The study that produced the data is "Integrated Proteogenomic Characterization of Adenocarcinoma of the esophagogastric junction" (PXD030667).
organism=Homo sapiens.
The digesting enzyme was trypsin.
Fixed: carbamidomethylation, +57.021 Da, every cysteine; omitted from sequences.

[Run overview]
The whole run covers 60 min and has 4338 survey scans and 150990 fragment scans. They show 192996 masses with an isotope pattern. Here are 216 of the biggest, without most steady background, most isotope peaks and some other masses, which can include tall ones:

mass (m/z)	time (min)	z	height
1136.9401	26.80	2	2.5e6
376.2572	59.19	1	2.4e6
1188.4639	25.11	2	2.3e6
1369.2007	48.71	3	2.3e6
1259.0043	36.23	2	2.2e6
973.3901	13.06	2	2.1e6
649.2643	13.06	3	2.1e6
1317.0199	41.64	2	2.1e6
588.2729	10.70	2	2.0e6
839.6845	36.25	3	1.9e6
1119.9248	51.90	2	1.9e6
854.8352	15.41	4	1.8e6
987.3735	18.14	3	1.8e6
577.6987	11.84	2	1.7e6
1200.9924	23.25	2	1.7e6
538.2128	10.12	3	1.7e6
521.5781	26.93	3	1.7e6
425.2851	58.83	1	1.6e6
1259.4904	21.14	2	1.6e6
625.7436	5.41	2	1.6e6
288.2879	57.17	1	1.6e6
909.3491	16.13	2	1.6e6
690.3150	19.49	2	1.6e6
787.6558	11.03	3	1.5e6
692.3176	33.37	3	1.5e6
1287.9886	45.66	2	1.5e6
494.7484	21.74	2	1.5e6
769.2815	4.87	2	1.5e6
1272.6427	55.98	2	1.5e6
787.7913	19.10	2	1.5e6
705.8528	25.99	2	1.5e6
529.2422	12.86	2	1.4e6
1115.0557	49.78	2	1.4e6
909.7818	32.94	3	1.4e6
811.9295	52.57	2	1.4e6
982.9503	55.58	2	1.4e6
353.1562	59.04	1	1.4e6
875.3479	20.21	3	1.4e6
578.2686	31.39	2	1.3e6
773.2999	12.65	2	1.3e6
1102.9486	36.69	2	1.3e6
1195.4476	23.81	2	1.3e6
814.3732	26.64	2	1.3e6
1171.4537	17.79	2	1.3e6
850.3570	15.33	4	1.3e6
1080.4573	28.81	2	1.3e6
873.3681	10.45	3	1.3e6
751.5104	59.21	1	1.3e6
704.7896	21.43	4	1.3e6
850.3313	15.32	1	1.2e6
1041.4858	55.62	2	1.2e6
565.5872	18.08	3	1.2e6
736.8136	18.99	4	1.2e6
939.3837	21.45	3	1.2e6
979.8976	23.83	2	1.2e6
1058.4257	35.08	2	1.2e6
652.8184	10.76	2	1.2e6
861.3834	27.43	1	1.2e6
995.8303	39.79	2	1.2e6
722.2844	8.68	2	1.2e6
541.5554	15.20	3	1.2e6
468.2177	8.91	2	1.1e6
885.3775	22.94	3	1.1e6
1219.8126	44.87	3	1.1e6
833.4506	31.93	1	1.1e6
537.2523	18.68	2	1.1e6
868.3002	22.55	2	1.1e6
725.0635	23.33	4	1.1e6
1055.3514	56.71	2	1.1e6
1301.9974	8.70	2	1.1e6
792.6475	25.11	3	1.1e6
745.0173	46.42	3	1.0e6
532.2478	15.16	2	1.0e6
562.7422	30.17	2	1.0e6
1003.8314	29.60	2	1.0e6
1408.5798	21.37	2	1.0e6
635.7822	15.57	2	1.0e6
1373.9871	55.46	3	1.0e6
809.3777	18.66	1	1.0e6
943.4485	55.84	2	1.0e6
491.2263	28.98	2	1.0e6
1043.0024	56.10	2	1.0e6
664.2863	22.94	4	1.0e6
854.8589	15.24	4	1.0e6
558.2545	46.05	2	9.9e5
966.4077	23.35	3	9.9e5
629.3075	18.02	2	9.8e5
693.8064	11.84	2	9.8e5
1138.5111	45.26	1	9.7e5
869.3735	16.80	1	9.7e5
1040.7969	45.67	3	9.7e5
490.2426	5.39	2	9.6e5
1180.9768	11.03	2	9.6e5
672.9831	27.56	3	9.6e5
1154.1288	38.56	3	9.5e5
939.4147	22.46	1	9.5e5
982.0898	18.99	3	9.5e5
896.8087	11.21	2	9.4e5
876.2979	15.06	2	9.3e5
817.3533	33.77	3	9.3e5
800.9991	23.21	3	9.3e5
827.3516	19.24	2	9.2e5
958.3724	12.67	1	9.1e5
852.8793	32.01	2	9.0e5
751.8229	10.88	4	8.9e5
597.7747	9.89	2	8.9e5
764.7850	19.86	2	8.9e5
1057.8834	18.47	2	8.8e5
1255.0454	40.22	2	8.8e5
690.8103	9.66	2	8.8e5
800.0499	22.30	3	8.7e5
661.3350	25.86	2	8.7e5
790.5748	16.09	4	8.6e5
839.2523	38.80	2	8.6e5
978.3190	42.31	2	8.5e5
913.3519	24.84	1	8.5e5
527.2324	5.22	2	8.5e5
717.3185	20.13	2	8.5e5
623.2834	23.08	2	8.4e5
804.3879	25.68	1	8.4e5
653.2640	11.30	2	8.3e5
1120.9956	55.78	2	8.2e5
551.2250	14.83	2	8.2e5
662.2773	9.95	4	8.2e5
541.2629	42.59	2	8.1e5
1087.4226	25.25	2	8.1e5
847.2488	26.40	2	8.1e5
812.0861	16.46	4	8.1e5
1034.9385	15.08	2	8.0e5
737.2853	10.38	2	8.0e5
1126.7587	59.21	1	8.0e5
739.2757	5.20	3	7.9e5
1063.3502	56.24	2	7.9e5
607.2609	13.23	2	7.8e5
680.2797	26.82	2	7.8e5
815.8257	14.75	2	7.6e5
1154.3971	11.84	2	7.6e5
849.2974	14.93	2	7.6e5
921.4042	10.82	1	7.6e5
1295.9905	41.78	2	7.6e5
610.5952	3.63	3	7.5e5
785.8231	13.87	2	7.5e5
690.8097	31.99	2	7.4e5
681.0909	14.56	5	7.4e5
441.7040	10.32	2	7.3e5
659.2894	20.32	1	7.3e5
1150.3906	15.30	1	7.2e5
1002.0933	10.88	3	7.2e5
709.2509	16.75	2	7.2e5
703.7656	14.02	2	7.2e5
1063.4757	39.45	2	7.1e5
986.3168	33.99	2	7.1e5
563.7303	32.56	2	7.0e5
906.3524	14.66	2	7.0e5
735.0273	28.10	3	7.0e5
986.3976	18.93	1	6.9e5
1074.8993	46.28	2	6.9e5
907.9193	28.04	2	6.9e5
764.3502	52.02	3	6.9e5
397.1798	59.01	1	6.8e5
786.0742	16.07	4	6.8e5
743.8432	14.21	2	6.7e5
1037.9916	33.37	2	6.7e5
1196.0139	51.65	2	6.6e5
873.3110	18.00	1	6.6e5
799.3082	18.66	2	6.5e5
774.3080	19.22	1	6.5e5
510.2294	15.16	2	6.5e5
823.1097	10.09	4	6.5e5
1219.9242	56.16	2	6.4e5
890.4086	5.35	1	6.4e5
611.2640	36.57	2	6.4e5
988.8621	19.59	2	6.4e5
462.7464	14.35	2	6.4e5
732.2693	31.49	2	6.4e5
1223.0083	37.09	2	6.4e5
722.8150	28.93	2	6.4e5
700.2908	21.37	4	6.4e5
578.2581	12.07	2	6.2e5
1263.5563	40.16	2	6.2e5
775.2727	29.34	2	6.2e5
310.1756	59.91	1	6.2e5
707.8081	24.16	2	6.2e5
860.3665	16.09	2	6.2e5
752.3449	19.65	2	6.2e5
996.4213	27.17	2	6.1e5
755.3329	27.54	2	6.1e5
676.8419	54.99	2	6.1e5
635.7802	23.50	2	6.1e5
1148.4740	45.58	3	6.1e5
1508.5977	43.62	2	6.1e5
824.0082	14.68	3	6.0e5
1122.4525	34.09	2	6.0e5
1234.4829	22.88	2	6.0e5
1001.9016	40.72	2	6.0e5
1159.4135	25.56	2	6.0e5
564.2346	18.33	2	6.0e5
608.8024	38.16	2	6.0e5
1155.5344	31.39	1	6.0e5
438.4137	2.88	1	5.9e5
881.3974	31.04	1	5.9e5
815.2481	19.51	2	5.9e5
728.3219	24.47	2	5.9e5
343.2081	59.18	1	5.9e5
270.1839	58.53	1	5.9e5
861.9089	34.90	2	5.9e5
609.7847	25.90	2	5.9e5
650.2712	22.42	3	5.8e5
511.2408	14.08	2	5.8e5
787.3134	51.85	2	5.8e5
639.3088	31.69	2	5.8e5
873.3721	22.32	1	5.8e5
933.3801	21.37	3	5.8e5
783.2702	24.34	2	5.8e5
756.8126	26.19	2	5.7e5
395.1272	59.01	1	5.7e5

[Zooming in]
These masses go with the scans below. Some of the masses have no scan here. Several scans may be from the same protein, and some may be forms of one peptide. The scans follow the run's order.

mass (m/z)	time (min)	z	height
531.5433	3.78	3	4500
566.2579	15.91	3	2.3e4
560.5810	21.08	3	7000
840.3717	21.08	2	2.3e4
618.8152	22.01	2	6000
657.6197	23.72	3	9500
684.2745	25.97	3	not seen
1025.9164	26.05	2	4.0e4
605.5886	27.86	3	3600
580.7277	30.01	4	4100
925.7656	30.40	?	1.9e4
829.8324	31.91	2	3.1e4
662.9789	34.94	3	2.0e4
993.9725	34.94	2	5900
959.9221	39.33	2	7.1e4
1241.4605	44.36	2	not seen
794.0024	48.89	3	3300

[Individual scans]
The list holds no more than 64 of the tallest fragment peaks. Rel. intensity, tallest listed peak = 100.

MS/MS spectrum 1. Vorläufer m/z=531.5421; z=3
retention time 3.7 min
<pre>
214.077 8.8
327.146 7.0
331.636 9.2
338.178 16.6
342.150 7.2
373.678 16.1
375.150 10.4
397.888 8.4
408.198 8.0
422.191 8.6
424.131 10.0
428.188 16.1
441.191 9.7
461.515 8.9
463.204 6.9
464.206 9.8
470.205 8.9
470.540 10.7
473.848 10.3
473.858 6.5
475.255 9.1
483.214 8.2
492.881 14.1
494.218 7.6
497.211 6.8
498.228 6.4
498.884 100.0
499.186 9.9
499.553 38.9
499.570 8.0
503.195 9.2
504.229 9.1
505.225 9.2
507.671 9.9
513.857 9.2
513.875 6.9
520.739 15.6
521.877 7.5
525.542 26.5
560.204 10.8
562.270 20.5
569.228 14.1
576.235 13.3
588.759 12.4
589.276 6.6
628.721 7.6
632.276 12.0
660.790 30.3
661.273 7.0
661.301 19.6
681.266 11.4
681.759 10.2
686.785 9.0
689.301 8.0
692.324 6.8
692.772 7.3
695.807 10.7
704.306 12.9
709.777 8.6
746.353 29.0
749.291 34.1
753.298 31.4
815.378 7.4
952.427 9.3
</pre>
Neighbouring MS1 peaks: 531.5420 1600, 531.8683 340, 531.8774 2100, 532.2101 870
Putative peptide: SSGSHSHS[Phospho]PSSHYR
Confidence: 80%
Other possibilities: SSGSHS[Phospho]HSPSSHYR (15%)
The peaks do not settle the modification site.
Assigned peaks, assuming the first: 214.077 [b3-H2O] | 331.636 [b7-H2O^2] | 338.178 [y2] | 373.678 [y6^2] | 375.150 [b8-H3PO4^2] | 408.198 [y7-H3PO4^2] | 424.131 [b8^2] | 498.884 [precursor-H3PO4^3] | 525.542 [precursor-H2O^3] | 562.270 [y4] | 569.228 [y9^2] | 588.759 [y10-H3PO4^2] | 632.276 [y5-NH3] | 660.790 [y12-H3PO4^2] | 681.266 [y11^2] | 704.306 [y13-H3PO4^2] | 709.777 [y12^2] | 746.353 [y6] | 749.291 [b8-H3PO4] | 753.298 [y13^2] | 815.378 [y7-H3PO4] | 952.427 [y8-H3PO4]

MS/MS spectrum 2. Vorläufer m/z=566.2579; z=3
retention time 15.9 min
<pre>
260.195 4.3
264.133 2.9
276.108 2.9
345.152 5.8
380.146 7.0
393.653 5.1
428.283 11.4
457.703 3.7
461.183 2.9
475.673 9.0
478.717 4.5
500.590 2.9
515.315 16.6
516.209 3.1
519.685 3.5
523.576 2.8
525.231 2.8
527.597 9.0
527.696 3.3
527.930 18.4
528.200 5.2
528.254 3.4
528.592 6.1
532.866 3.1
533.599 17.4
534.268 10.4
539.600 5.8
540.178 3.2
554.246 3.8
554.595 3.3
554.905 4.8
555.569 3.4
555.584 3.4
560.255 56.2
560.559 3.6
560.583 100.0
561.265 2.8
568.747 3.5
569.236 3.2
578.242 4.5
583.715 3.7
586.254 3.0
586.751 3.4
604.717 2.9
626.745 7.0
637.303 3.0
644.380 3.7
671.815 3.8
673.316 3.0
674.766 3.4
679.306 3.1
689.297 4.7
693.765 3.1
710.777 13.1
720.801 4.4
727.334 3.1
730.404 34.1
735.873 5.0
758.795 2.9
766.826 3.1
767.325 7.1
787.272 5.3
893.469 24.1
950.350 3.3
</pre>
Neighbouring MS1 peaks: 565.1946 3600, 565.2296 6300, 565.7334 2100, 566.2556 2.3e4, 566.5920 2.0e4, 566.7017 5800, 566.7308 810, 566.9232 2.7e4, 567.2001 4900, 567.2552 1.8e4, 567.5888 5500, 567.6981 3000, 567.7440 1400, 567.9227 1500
Putative peptide: QKS[Phospho]DHGAYSQSPAIK
Confidence: 99%
Assigned peaks: 260.195 [y2] | 393.653 [b7-H2O^2] | 428.283 [y4] | 475.673 [b8-NH3^2] | 478.717 [b9-H3PO4^2] | 515.315 [y5] | 527.696 [b9^2] | 533.599 [precursor-H3PO4^3] | 560.255 [precursor-H2O^3] | 560.583 [precursor-NH3^3] | 586.254 [b11-H3PO4^2] | 586.751 [b11-H3PO4^2 13C] | 637.303 [y12^2] | 671.815 [y13-H3PO4^2] | 674.766 [b12-H2O^2] | 710.777 [b13-NH3^2] | 720.801 [y13^2] | 730.404 [y7] | 735.873 [y14-H3PO4^2] | 766.826 [b14-H2O^2] | 767.325 [b14-NH3^2] | 787.272 [b7-NH3] | 893.469 [y8]

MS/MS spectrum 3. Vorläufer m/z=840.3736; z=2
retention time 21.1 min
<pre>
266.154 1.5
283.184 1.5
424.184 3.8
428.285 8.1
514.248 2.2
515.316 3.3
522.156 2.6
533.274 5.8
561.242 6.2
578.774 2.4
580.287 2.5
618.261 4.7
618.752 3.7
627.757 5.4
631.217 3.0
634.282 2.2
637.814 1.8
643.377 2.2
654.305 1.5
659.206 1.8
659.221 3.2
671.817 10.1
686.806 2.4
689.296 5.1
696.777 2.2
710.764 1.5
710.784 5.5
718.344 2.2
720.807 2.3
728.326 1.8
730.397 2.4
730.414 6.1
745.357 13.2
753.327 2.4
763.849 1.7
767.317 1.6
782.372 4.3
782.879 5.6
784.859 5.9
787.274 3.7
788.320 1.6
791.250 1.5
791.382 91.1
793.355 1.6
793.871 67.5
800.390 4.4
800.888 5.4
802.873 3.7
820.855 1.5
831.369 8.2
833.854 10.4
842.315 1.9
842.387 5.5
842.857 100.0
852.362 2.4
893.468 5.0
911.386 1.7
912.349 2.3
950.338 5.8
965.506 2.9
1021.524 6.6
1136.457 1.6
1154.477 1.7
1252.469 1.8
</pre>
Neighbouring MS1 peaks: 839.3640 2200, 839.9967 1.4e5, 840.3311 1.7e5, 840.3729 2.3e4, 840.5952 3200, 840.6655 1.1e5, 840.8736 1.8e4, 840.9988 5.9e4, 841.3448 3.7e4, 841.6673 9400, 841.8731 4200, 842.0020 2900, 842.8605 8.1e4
Compared with scan 2, this peptide measures about 17.02 Da lighter. Shared peaks include scan 2's y4, y5, y7, y8 and y13^2.
Putative peptide: [Gln->pyro-Glu]-QKS[Phospho]DHGAYSQSPAIK
Confidence: 99%
Assigned peaks: 424.184 [b4-H3PO4] | 428.285 [y4] | 515.316 [y5] | 522.156 [b4] | 561.242 [b5-H3PO4] | 618.261 [b6-H3PO4] | 631.217 [a5] | 643.377 [y6] | 659.221 [b5] | 671.817 [y13-H3PO4^2] | 689.296 [b7-H3PO4] | 710.784 [b13^2] | 718.344 [b14-H3PO4^2] | 720.807 [y13^2] | 730.414 [y7] | 767.317 [b14^2] | 784.859 [y14^2] | 787.274 [b7] | 791.382 [precursor-H3PO4^2] | 831.369 [precursor-H2O^2] | 852.362 [b8-H3PO4] | 893.468 [y8] | 950.338 [b8] | 1021.524 [y10] | 1154.477 [b11-H3PO4] | 1252.469 [b11]

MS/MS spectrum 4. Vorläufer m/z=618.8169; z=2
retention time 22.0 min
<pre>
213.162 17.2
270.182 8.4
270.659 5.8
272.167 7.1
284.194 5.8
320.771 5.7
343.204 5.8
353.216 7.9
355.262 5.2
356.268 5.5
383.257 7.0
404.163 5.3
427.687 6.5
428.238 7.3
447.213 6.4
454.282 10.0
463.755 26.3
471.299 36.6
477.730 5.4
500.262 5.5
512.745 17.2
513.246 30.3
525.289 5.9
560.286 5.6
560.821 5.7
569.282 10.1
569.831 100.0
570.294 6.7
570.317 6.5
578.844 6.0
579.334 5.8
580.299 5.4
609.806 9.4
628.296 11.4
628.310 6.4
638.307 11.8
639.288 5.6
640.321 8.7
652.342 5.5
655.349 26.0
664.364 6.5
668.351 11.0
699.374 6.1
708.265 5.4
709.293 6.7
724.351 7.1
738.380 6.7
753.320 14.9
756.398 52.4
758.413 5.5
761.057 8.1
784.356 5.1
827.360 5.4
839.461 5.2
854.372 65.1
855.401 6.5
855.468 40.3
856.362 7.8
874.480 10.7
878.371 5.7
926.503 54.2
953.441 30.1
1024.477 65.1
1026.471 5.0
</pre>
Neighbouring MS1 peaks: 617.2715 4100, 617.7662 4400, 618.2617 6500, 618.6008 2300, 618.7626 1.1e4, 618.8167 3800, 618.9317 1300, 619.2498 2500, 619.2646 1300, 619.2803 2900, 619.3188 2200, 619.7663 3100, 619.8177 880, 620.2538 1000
Putative peptide: VLAVTDS[Phospho]PARK
Confidence: 99%
Assigned peaks: 213.162 [b2] | 270.659 [y5-H3PO4^2] | 284.194 [b3] | 383.257 [b4] | 427.687 [y7^2] | 428.238 [y8-H3PO4^2] | 454.282 [y4-NH3] | 463.755 [y9-H3PO4^2] | 471.299 [y4] | 512.745 [y9^2] | 560.286 [y10-H2O^2] | 569.282 [y10^2] | 569.831 [precursor-H3PO4^2] | 609.806 [precursor-H2O^2] | 638.307 [y5] | 655.349 [y6-H3PO4] | 668.351 [b7-H3PO4] | 753.320 [y6] | 756.398 [y7-H3PO4] | 854.372 [y7] | 855.468 [y8-H3PO4] | 926.503 [y9-H3PO4] | 953.441 [y8] | 1024.477 [y9]

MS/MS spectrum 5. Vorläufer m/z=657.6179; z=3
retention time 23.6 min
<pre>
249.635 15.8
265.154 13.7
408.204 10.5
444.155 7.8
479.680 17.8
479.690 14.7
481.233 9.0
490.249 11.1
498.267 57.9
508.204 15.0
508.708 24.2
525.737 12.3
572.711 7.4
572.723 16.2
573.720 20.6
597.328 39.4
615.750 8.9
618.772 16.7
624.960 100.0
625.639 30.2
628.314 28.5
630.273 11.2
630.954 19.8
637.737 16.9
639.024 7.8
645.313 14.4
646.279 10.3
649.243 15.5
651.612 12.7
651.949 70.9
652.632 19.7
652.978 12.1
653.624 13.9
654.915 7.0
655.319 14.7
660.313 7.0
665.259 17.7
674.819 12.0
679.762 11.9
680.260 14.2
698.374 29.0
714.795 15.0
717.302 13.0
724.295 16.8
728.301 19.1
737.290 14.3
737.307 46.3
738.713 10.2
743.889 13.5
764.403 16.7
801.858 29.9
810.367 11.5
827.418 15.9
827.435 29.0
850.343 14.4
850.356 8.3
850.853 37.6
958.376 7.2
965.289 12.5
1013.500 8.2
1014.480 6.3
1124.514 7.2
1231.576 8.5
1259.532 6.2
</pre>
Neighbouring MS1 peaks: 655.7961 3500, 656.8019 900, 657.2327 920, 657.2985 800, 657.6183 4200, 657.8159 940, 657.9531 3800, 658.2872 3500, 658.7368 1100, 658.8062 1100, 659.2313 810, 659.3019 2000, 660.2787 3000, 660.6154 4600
Putative peptide: RRFS[Phospho]DSEGEETVPEPR
Confidence: 65%
Other possibilities: RRFSDS[Phospho]EGEETVPEPR (35%)
The peaks do not settle the modification site.
Assigned peaks, assuming the first: 249.635 [y4^2] | 265.154 [b4-H3PO4^2] | 479.690 [b7^2] | 481.233 [y4-NH3] | 498.267 [y4] | 508.204 [b8^2] | 572.723 [b9^2] | 597.328 [y5] | 624.960 [precursor-H3PO4^3] | 651.612 [precursor-H2O^3] | 651.949 [precursor-NH3^3] | 698.374 [y6] | 724.295 [b5-H2O] | 728.301 [b12-H2O^2] | 737.307 [b12^2] | 827.418 [y7] | 850.356 [b14^2] | 958.376 [b7] | 1013.500 [y9] | 1124.514 [y10-H2O]

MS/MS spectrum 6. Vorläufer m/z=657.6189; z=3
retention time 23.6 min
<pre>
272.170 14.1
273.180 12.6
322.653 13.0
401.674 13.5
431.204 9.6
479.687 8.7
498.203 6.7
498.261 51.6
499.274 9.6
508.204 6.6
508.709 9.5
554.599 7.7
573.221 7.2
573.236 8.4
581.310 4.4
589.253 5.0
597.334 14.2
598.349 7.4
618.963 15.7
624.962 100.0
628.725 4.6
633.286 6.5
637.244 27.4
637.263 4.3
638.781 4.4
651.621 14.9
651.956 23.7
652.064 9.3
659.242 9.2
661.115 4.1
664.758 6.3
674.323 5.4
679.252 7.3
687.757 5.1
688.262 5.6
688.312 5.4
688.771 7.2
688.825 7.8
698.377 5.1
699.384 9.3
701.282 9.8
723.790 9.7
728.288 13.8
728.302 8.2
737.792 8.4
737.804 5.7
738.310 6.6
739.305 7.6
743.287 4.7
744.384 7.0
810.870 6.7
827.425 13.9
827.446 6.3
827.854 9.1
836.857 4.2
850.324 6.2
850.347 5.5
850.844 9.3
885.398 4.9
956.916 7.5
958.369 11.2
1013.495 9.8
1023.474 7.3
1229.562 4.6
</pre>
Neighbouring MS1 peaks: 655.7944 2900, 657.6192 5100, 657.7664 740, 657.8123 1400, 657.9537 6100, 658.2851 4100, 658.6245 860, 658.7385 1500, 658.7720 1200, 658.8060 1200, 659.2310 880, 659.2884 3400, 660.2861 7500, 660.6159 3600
Putative peptide: RRFS[Phospho]DSEGEETVPEPR
Confidence: 80%
Other possibilities: RRFSDS[Phospho]EGEETVPEPR (20%)
The peaks do not settle the modification site.
Assigned peaks, assuming the first: 272.170 [y2] | 479.687 [b7^2] | 498.261 [y4] | 508.204 [b8^2] | 597.334 [y5] | 624.962 [precursor-H3PO4^3] | 628.725 [b10-NH3^2] | 637.244 [b10^2] | 638.781 [b11-H3PO4^2] | 651.621 [precursor-H2O^3] | 651.956 [precursor-NH3^3] | 679.252 [b11-NH3^2] | 687.757 [b11^2] | 688.262 [b11^2 13C] | 688.312 [b12-H3PO4^2] | 698.377 [y6] | 728.302 [b12-H2O^2] | 827.425 [y7] | 850.347 [b14^2] | 850.844 [b14^2 13C] | 958.369 [b7] | 1013.495 [y9] | 1229.562 [y11]

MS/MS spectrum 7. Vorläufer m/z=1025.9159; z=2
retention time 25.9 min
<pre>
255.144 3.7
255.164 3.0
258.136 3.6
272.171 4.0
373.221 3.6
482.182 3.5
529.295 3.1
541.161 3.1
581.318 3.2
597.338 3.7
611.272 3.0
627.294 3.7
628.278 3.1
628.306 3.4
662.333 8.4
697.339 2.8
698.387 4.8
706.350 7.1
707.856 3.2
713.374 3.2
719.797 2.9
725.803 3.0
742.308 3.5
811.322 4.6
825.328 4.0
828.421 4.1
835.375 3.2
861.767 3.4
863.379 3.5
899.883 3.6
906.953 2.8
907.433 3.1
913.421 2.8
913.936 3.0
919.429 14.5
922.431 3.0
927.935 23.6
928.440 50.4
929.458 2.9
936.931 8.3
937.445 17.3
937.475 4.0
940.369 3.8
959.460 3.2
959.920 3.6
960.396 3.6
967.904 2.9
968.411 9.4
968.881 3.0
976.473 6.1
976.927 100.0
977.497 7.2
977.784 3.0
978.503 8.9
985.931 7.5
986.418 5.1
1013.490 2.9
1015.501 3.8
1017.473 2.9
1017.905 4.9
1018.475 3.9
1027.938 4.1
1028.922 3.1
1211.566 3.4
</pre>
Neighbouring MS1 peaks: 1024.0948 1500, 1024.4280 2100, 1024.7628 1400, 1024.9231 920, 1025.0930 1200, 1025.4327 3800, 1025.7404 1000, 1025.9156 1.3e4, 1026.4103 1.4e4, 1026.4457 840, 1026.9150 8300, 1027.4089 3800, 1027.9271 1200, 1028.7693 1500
Putative peptide: RRFS[Phospho]DS[Phospho]EGEETVPEPR
Confidence: 90%
Assigned peaks: 255.144 [y2-NH3] | 272.171 [y2] | 529.295 [b4-H3PO4] | 597.338 [y5] | 698.387 [y6] | 742.308 [b5] | 811.322 [b6-H3PO4] | 940.369 [b7-H3PO4] | 976.927 [precursor-H3PO4^2] | 1013.490 [y9] | 1211.566 [y11-H3PO4]

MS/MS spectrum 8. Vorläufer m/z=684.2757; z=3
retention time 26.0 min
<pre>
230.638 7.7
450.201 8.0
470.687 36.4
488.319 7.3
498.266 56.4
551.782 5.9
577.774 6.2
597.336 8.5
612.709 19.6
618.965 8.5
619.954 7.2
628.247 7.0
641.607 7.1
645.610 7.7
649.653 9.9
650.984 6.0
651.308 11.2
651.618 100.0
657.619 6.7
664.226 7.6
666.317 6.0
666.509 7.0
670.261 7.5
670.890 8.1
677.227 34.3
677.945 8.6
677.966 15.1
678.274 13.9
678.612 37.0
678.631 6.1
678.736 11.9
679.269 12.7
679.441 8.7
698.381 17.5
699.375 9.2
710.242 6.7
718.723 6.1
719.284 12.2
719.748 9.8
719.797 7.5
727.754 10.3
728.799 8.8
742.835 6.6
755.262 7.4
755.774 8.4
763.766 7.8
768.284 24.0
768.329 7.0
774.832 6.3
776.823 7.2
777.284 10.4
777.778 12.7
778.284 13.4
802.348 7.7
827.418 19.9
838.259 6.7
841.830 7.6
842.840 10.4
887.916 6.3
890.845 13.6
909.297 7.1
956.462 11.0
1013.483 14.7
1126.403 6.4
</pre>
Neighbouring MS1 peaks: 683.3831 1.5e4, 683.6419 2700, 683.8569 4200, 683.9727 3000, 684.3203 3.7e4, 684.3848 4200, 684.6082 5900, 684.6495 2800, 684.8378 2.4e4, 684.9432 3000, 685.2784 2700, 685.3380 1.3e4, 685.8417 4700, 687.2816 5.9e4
The same neutral mass as scan 7, in a different charge state and at about the same time. Recurring here: that scan's y5, y6 and y9.
Putative peptide: RRFS[Phospho]DS[Phospho]EGEETVPEPR
Confidence: 99%
Assigned peaks: 230.638 [b3^2] | 470.687 [b7-H3PO4^2] | 498.266 [y4] | 597.336 [y5] | 612.709 [b9^2] | 628.247 [b10-H3PO4^2] | 651.618 [precursor-H3PO4^3] | 677.227 [b10^2] | 678.274 [precursor-H2O^3] | 678.612 [precursor-NH3^3] | 698.381 [y6] | 727.754 [b11^2] | 768.284 [b12-H2O^2] | 776.823 [b13-H3PO4^2] | 777.284 [b12^2] | 827.418 [y7] | 909.297 [b6] | 956.462 [y8] | 1013.483 [y9]

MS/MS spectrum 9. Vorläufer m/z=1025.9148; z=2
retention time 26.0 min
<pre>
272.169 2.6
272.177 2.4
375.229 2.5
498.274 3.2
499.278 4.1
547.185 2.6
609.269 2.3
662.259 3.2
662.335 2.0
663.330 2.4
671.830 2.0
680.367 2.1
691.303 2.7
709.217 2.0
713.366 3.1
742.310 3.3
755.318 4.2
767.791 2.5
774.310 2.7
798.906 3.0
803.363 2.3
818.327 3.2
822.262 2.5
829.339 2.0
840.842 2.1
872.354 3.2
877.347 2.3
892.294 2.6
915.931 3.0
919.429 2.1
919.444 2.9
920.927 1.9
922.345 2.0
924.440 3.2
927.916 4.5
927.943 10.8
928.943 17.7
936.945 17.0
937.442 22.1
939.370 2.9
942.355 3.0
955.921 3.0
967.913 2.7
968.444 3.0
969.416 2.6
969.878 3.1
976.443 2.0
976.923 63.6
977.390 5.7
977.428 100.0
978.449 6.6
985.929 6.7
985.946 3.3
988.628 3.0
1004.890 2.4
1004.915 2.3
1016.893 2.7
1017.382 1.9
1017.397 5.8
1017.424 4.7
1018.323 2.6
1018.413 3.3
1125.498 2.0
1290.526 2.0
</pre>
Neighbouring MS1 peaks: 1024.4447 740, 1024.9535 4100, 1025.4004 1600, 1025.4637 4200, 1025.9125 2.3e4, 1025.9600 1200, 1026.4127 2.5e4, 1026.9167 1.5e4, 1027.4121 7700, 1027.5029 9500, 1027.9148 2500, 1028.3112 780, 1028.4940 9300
Putative peptide: RRFSDS[Phospho]EGEET[Phospho]VPEPR
Confidence: 60%
Other possibilities: RRFS[Phospho]DSEGEET[Phospho]VPEPR (25%); something else (15%)
The peaks do not settle the modification site.
Assigned peaks, assuming the first: 272.169 [y2] | 498.274 [y4] | 662.335 [b5] | 680.367 [y6-H3PO4] | 829.339 [b6] | 939.370 [y15-NH3^2] | 976.923 [precursor-H3PO4^2] | 977.428 [precursor-H3PO4^2 13C] | 1016.893 [precursor-H2O^2] | 1017.397 [precursor-NH3^2] | 1018.413 [y8-H2O]

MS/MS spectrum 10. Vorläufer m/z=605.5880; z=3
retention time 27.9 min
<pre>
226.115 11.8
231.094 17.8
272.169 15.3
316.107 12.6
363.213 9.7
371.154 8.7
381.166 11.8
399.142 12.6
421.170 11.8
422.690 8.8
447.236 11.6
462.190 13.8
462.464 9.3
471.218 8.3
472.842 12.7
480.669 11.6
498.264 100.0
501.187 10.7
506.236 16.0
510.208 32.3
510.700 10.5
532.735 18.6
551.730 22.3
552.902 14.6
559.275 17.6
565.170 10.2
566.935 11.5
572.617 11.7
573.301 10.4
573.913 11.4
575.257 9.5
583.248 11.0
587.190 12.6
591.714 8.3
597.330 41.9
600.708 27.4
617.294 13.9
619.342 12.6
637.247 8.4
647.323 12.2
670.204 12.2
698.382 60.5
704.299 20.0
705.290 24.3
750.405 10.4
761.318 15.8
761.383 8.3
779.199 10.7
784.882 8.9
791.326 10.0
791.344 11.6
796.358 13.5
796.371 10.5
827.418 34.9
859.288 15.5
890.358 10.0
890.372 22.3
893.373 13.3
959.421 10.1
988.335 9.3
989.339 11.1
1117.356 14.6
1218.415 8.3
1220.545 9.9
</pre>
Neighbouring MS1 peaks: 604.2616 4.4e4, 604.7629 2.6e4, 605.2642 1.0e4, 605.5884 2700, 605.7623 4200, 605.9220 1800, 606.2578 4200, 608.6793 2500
Compared with scan 8, the neutral mass is about 236.06 Da lighter. The peaks in common include that scan's y4, y5, y6 and y7.
Putative peptide: RFSDS[Phospho]EGEETVPEPR
Confidence: 90%
Other possibilities: RFS[Phospho]DSEGEETVPEPR (5%)
The peaks do not settle the modification site.
Assigned peaks, assuming the first: 231.094 [int(ET)] | 272.169 [y2] | 363.213 [a3] | 381.166 [b7-H3PO4^2] | 498.264 [y4] | 506.236 [b4] | 510.208 [b9-H3PO4^2] | 575.257 [b5-H3PO4] | 597.330 [y5] | 600.708 [b10-H2O^2] | 698.382 [y6] | 704.299 [b6-H3PO4] | 761.318 [b7-H3PO4] | 827.418 [y7] | 859.288 [b7] | 890.358 [b8-H3PO4] | 988.335 [b8] | 989.339 [b8 13C] | 1117.356 [b9] | 1218.415 [b10]

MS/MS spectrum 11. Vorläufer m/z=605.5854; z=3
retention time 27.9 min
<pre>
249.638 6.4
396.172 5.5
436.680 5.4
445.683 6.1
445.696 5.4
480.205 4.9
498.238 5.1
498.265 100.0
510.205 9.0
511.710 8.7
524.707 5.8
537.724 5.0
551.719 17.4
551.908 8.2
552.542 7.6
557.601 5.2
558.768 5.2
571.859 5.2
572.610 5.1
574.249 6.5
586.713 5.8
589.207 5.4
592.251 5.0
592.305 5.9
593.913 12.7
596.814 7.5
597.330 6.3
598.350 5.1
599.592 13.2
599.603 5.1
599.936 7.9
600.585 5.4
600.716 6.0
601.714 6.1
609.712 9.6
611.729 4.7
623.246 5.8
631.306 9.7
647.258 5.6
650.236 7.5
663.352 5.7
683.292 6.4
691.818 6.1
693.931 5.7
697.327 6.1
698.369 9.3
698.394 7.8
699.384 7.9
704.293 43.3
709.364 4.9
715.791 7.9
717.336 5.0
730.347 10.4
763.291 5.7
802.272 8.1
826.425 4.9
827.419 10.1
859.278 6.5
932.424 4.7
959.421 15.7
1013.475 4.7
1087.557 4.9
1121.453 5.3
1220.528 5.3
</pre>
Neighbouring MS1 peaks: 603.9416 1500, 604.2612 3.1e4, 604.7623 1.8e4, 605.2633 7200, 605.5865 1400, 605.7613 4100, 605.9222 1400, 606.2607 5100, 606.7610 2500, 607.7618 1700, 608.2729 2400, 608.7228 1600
Same precursor as scan 10 and at about the same time. A modification may sit on another residue here, which would move the fragments between the two sites. The peaks in common include that scan's b7, y4, y5, y6 and y7.
Putative peptide: RFS[Phospho]DSEGEETVPEPR
Confidence: 55%
Other possibilities: RFSDS[Phospho]EGEETVPEPR (35%)
The peaks do not settle the modification site.
Assigned peaks, assuming the first: 249.638 [y4^2] | 445.683 [b8-H3PO4^2] | 498.238 [y9-H2O^2] | 498.265 [y4] | 510.205 [b9-H3PO4^2] | 597.330 [y5] | 599.592 [precursor-H2O^3] | 600.716 [b10-H2O^2] | 609.712 [b10^2] | 650.236 [b11-H2O^2] | 698.369 [y6] | 704.293 [b6-H3PO4] | 763.291 [b13-H2O^2] | 802.272 [b6] | 827.419 [y7] | 859.278 [b7] | 1013.475 [y9]

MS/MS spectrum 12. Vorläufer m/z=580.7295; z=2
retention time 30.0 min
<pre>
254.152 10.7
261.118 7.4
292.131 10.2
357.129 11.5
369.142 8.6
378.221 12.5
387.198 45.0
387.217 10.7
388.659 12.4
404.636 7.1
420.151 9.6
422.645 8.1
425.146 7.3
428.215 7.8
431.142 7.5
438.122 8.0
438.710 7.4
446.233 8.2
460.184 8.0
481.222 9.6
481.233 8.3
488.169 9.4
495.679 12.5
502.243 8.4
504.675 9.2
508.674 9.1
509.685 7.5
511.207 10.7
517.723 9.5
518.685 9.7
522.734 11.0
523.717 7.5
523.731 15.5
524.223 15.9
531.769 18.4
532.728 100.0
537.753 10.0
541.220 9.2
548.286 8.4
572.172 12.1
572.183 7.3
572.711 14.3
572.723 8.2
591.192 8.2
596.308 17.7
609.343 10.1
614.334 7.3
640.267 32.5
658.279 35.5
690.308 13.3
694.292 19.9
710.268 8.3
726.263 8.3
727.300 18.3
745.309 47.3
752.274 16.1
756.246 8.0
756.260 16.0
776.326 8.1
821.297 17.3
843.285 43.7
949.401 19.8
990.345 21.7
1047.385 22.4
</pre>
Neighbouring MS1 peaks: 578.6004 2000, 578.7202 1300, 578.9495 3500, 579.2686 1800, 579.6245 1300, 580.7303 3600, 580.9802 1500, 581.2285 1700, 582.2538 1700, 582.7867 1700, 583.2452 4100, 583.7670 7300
Putative peptide: LGFSSS[Phospho]DPDR
Confidence: 65%
Other possibilities: LGFSS[Phospho]SDPDR (30%)
The peaks do not settle the modification site.
Assigned peaks, assuming the first: 387.198 [y3] | 495.679 [y8^2] | 658.279 [y6-H3PO4] | 745.309 [y7-H3PO4] | 756.260 [y6] | 843.285 [y7] | 949.401 [y9-H3PO4] | 990.345 [y8] | 1047.385 [y9]

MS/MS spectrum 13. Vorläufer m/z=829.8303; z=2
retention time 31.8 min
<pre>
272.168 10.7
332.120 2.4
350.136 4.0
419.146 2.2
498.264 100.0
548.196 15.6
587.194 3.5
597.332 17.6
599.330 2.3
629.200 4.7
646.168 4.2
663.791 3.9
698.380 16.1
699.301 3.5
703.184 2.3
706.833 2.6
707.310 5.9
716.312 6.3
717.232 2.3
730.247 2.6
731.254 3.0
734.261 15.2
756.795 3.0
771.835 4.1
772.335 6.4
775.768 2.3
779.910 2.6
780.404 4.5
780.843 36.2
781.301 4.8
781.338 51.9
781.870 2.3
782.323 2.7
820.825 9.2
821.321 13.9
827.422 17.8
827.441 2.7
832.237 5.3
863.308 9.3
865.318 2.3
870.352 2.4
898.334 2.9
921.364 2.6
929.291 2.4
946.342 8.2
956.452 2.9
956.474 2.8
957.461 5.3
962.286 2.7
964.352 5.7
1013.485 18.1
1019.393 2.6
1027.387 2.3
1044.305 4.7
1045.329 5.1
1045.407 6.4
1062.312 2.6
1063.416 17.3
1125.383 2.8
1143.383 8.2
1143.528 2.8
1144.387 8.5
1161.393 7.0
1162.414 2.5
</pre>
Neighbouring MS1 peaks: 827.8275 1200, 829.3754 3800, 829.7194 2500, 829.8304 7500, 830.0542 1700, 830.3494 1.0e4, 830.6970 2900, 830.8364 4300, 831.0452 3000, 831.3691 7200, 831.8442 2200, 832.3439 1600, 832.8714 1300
Relative to scan 10, this peptide measures about 156.10 Da lighter. Shared peaks include that scan's y2, y4, y5, y6 and y7. Shifted by that mass: scan 10's b4 to 350.136 (b3 here), b7 to 703.184 (b6 here), b8 to 832.237 (b7 here), b10 to 1062.312 (b9 here).
Putative peptide: FSDS[Phospho]EGEETVPEPR
Confidence: 95%
Assigned peaks: 272.168 [y2] | 332.120 [b3-H2O] | 350.136 [b3] | 498.264 [y4] | 548.196 [b5-H3PO4] | 597.332 [y5] | 646.168 [b5] | 663.791 [y12-H3PO4^2] | 698.380 [y6] | 703.184 [b6] | 707.310 [y13-H3PO4^2] | 734.261 [b7-H3PO4] | 780.843 [precursor-H3PO4^2] | 781.338 [precursor-H3PO4^2 13C] | 820.825 [precursor-H2O^2] | 821.321 [precursor-NH3^2] | 827.422 [y7] | 832.237 [b7] | 863.308 [b8-H3PO4] | 956.474 [y8] | 964.352 [b9-H3PO4] | 1013.485 [y9] | 1044.305 [b9-H2O] | 1062.312 [b9] | 1063.416 [b10-H3PO4] | 1143.383 [b10-H2O] | 1144.387 [b10-H2O 13C] | 1161.393 [b10]

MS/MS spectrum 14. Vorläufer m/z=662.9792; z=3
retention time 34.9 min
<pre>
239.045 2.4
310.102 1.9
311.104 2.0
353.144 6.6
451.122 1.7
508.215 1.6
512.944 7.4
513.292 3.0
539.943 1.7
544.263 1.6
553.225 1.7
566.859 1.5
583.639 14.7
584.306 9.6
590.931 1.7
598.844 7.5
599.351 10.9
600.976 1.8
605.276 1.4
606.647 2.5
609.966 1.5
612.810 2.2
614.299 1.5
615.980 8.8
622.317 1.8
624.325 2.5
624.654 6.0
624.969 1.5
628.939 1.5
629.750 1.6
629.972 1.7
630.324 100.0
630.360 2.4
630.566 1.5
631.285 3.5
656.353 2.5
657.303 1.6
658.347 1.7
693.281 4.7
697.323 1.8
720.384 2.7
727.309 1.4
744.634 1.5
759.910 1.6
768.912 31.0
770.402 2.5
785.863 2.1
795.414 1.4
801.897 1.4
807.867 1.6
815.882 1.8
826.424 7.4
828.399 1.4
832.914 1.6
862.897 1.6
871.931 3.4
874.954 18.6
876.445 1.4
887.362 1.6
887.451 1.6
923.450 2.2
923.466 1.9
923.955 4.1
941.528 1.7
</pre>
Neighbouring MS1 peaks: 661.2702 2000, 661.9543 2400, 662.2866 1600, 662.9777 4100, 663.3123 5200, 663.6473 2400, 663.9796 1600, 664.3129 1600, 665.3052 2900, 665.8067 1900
Putative peptide: AS[Phospho]PDPQDVRPSVFHNIK
Confidence: 99%
Assigned peaks: 239.045 [b2] | 353.144 [b4-H3PO4] | 451.122 [b4] | 553.225 [int(PDPQD)] | 583.639 [y15^3] | 598.844 [y10^2] | 599.351 [y10^2 13C] | 630.324 [precursor-H3PO4^3] | 656.353 [y11^2] | 657.303 [precursor-NH3^3] | 693.281 [b7-H3PO4] | 720.384 [y12^2] | 759.910 [y13-H2O^2] | 768.912 [y13^2] | 826.424 [y14^2] | 871.931 [b16-H3PO4^2] | 874.954 [y15^2] | 941.528 [y8]

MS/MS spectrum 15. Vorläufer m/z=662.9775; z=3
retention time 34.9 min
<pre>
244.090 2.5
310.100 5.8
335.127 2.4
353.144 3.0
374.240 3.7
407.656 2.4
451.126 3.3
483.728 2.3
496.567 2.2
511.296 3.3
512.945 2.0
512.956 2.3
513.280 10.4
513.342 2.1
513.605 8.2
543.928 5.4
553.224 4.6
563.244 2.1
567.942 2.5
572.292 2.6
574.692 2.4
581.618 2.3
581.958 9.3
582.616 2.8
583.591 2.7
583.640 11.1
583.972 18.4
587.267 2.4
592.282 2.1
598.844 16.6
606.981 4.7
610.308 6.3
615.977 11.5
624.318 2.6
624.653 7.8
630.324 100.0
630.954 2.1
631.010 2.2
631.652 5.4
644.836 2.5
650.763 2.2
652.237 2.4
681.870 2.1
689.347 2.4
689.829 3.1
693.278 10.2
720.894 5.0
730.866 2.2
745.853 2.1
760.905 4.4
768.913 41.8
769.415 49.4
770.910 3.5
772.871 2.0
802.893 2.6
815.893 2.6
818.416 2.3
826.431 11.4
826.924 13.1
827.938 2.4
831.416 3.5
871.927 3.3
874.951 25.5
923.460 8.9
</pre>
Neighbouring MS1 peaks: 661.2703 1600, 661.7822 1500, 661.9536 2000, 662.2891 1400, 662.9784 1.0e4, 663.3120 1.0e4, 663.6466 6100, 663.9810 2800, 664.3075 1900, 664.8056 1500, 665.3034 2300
The same precursor as scan 14 and at about the same time. The peaks in common include scan 14's b4, y10^2, y13^2, y14^2, y15^2 and y15^3.
Putative peptide: AS[Phospho]PDPQDVRPSVFHNIK
Confidence: 90%
Assigned peaks: 244.090 [int(QD)] | 353.144 [b4-H3PO4] | 374.240 [y3] | 451.126 [b4] | 511.296 [y4] | 553.224 [int(PDPQD)] | 563.244 [b10-H2O^2] | 583.640 [y15^3] | 583.972 [y15^3 13C] | 598.844 [y10^2] | 630.324 [precursor-H3PO4^3] | 689.829 [b13-H3PO4^2] | 693.278 [b7-H3PO4] | 768.913 [y13^2] | 769.415 [y13^2 13C] | 826.431 [y14^2] | 871.927 [b16-H3PO4^2] | 874.951 [y15^2]

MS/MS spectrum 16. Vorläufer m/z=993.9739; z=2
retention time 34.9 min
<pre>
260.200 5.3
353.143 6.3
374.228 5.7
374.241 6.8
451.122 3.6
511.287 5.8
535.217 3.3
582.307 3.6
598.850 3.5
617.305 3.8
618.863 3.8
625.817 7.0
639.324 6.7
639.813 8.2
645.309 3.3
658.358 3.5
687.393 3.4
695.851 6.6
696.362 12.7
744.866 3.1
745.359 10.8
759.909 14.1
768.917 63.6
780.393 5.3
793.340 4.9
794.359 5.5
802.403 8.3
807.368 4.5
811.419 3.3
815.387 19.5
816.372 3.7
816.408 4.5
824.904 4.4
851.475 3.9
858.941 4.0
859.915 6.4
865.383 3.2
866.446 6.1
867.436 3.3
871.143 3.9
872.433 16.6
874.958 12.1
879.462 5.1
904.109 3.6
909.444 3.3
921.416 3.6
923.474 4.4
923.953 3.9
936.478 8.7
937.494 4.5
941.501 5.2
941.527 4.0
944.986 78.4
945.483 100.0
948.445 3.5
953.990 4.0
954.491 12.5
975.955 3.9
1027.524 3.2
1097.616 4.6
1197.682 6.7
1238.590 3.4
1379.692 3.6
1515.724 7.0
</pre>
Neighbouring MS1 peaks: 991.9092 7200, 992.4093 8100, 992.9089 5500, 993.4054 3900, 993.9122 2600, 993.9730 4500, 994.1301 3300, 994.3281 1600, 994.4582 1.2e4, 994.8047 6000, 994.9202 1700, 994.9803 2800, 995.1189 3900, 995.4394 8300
Same neutral mass as scan 14, at another charge and at about the same time. Recurring here: that scan's b4, y8, y10^2, y13^2 and y15^2.
Putative peptide: AS[Phospho]PDPQDVRPSVFHNIK
Confidence: 99%
Assigned peaks: 260.200 [y2] | 353.143 [b4-H3PO4] | 374.241 [y3] | 451.122 [b4] | 598.850 [y10^2] | 658.358 [y5] | 759.909 [y13-H2O^2] | 768.917 [y13^2] | 807.368 [b14^2] | 815.387 [b15-H3PO4^2] | 866.446 [y15-NH3^2] | 874.958 [y15^2] | 941.527 [y8] | 944.986 [precursor-H3PO4^2] | 945.483 [precursor-H3PO4^2 13C] | 948.445 [b9-H3PO4] | 1097.616 [y9] | 1515.724 [b14-H3PO4]

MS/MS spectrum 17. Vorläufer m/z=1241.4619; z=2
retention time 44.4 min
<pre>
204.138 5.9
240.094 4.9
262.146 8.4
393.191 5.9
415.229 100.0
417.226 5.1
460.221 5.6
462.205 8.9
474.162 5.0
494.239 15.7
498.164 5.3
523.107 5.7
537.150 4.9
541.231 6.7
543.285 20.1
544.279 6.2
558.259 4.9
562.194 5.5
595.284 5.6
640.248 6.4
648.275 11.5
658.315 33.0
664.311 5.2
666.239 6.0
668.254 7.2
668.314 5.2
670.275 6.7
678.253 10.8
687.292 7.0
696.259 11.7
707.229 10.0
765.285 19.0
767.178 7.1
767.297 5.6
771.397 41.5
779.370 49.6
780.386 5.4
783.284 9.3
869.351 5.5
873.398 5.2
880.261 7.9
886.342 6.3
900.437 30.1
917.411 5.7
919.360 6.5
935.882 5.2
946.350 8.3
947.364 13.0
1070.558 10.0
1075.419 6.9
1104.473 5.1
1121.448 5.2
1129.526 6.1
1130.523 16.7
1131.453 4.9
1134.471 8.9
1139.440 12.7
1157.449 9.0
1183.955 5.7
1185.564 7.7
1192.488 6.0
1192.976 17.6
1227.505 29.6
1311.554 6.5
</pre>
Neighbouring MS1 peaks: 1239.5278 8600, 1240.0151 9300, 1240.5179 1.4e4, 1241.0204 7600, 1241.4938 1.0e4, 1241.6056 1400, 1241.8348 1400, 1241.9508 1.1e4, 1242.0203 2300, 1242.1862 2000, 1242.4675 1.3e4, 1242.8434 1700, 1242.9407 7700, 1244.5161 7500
Putative peptide: GSDYSWSYQT[Phospho]PPSS[Phospho]PSTTMSR
Confidence: 75%
Other possibilities: GSDYSWSYQT[Phospho]PPS[Phospho]SPSTTMSR (10%); something else (15%)
The peaks do not settle the modification site.
Assigned peaks, assuming the first: 393.191 [y3] | 494.239 [y4] | 595.284 [y5] | 664.311 [y6-H2O] | 678.253 [b6-H2O] | 696.259 [b6] | 765.285 [b7-H2O] | 779.370 [y7] | 783.284 [b7] | 946.350 [b8] | 1129.526 [y11-H3PO4] | 1157.449 [b10-H3PO4] | 1192.488 [precursor-H3PO4^2] | 1227.505 [y11]

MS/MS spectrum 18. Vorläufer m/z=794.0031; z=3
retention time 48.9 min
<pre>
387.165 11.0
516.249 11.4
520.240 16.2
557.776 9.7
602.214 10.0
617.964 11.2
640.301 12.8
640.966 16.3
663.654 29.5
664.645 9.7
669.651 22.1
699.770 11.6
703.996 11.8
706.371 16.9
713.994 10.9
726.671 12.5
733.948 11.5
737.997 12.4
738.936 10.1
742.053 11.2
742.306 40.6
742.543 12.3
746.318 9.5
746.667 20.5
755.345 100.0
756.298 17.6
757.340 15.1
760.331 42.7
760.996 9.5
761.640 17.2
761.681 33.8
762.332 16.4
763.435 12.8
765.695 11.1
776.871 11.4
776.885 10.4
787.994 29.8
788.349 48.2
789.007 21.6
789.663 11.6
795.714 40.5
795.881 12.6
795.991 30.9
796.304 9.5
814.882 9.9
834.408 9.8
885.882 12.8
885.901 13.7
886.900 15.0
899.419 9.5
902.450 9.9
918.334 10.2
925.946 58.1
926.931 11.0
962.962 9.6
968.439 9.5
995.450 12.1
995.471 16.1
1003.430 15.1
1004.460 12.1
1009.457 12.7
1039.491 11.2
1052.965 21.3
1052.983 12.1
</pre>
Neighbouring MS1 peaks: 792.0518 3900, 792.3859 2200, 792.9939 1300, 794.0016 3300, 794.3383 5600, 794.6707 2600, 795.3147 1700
Putative peptide: no confident match

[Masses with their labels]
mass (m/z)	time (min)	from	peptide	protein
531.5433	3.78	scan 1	SSGSHSHS[Phospho]PSSHYR (site uncertain)	MTSS1
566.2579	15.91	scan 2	QKS[Phospho]DHGAYSQSPAIK	DCAF1
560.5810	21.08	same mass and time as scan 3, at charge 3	[Gln->pyro-Glu]-QKS[Phospho]DHGAYSQSPAIK	DCAF1
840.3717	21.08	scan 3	[Gln->pyro-Glu]-QKS[Phospho]DHGAYSQSPAIK	DCAF1
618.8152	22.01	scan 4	VLAVTDS[Phospho]PARK	SLCO2B1
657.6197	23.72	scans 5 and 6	RRFS[Phospho]DSEGEETVPEPR (site uncertain)	CLN3
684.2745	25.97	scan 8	RRFS[Phospho]DS[Phospho]EGEETVPEPR	CLN3
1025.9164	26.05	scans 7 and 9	RRFS[Phospho]DS[Phospho]EGEETVPEPR	CLN3
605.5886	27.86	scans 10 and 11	RFSDS[Phospho]EGEETVPEPR (site uncertain)	CLN3
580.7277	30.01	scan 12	LGFSSS[Phospho]DPDR (site uncertain)	DCAF1
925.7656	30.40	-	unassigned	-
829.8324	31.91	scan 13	FSDS[Phospho]EGEETVPEPR	CLN3
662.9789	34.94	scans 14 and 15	AS[Phospho]PDPQDVRPSVFHNIK	SLCO2B1
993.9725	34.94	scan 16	AS[Phospho]PDPQDVRPSVFHNIK	SLCO2B1
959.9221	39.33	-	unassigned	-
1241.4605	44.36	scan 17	GSDYSWSYQT[Phospho]PPSS[Phospho]PSTTMSR (site uncertain)	MTSS1
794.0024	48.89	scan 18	unassigned	-

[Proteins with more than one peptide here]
- Scans 1 and 17: 2 peptides of Protein MTSS 1 (MTSS1, O43312). These scans cover residues 249-269 and 287-300 of its 755 residues.
- Scans 2, 3 and 12: 2 peptides of DDB1- and CUL4-associated factor 1 (DCAF1, Q9Y4B6). These scans cover residues 285-294 and 977-991 of its 1507 residues.
- Scans 4, 14, 15 and 16: 2 peptides of Solute carrier organic anion transporter family member 2B1 (SLCO2B1, O94956). These scans cover residues 33-49 and 314-324 of its 709 residues.
- Scans 5, 6, 7, 8, 9, 10, 11 and 13: 3 peptides of Battenin (CLN3, Q13286). These scans cover residues 9-24 of its 438 residues.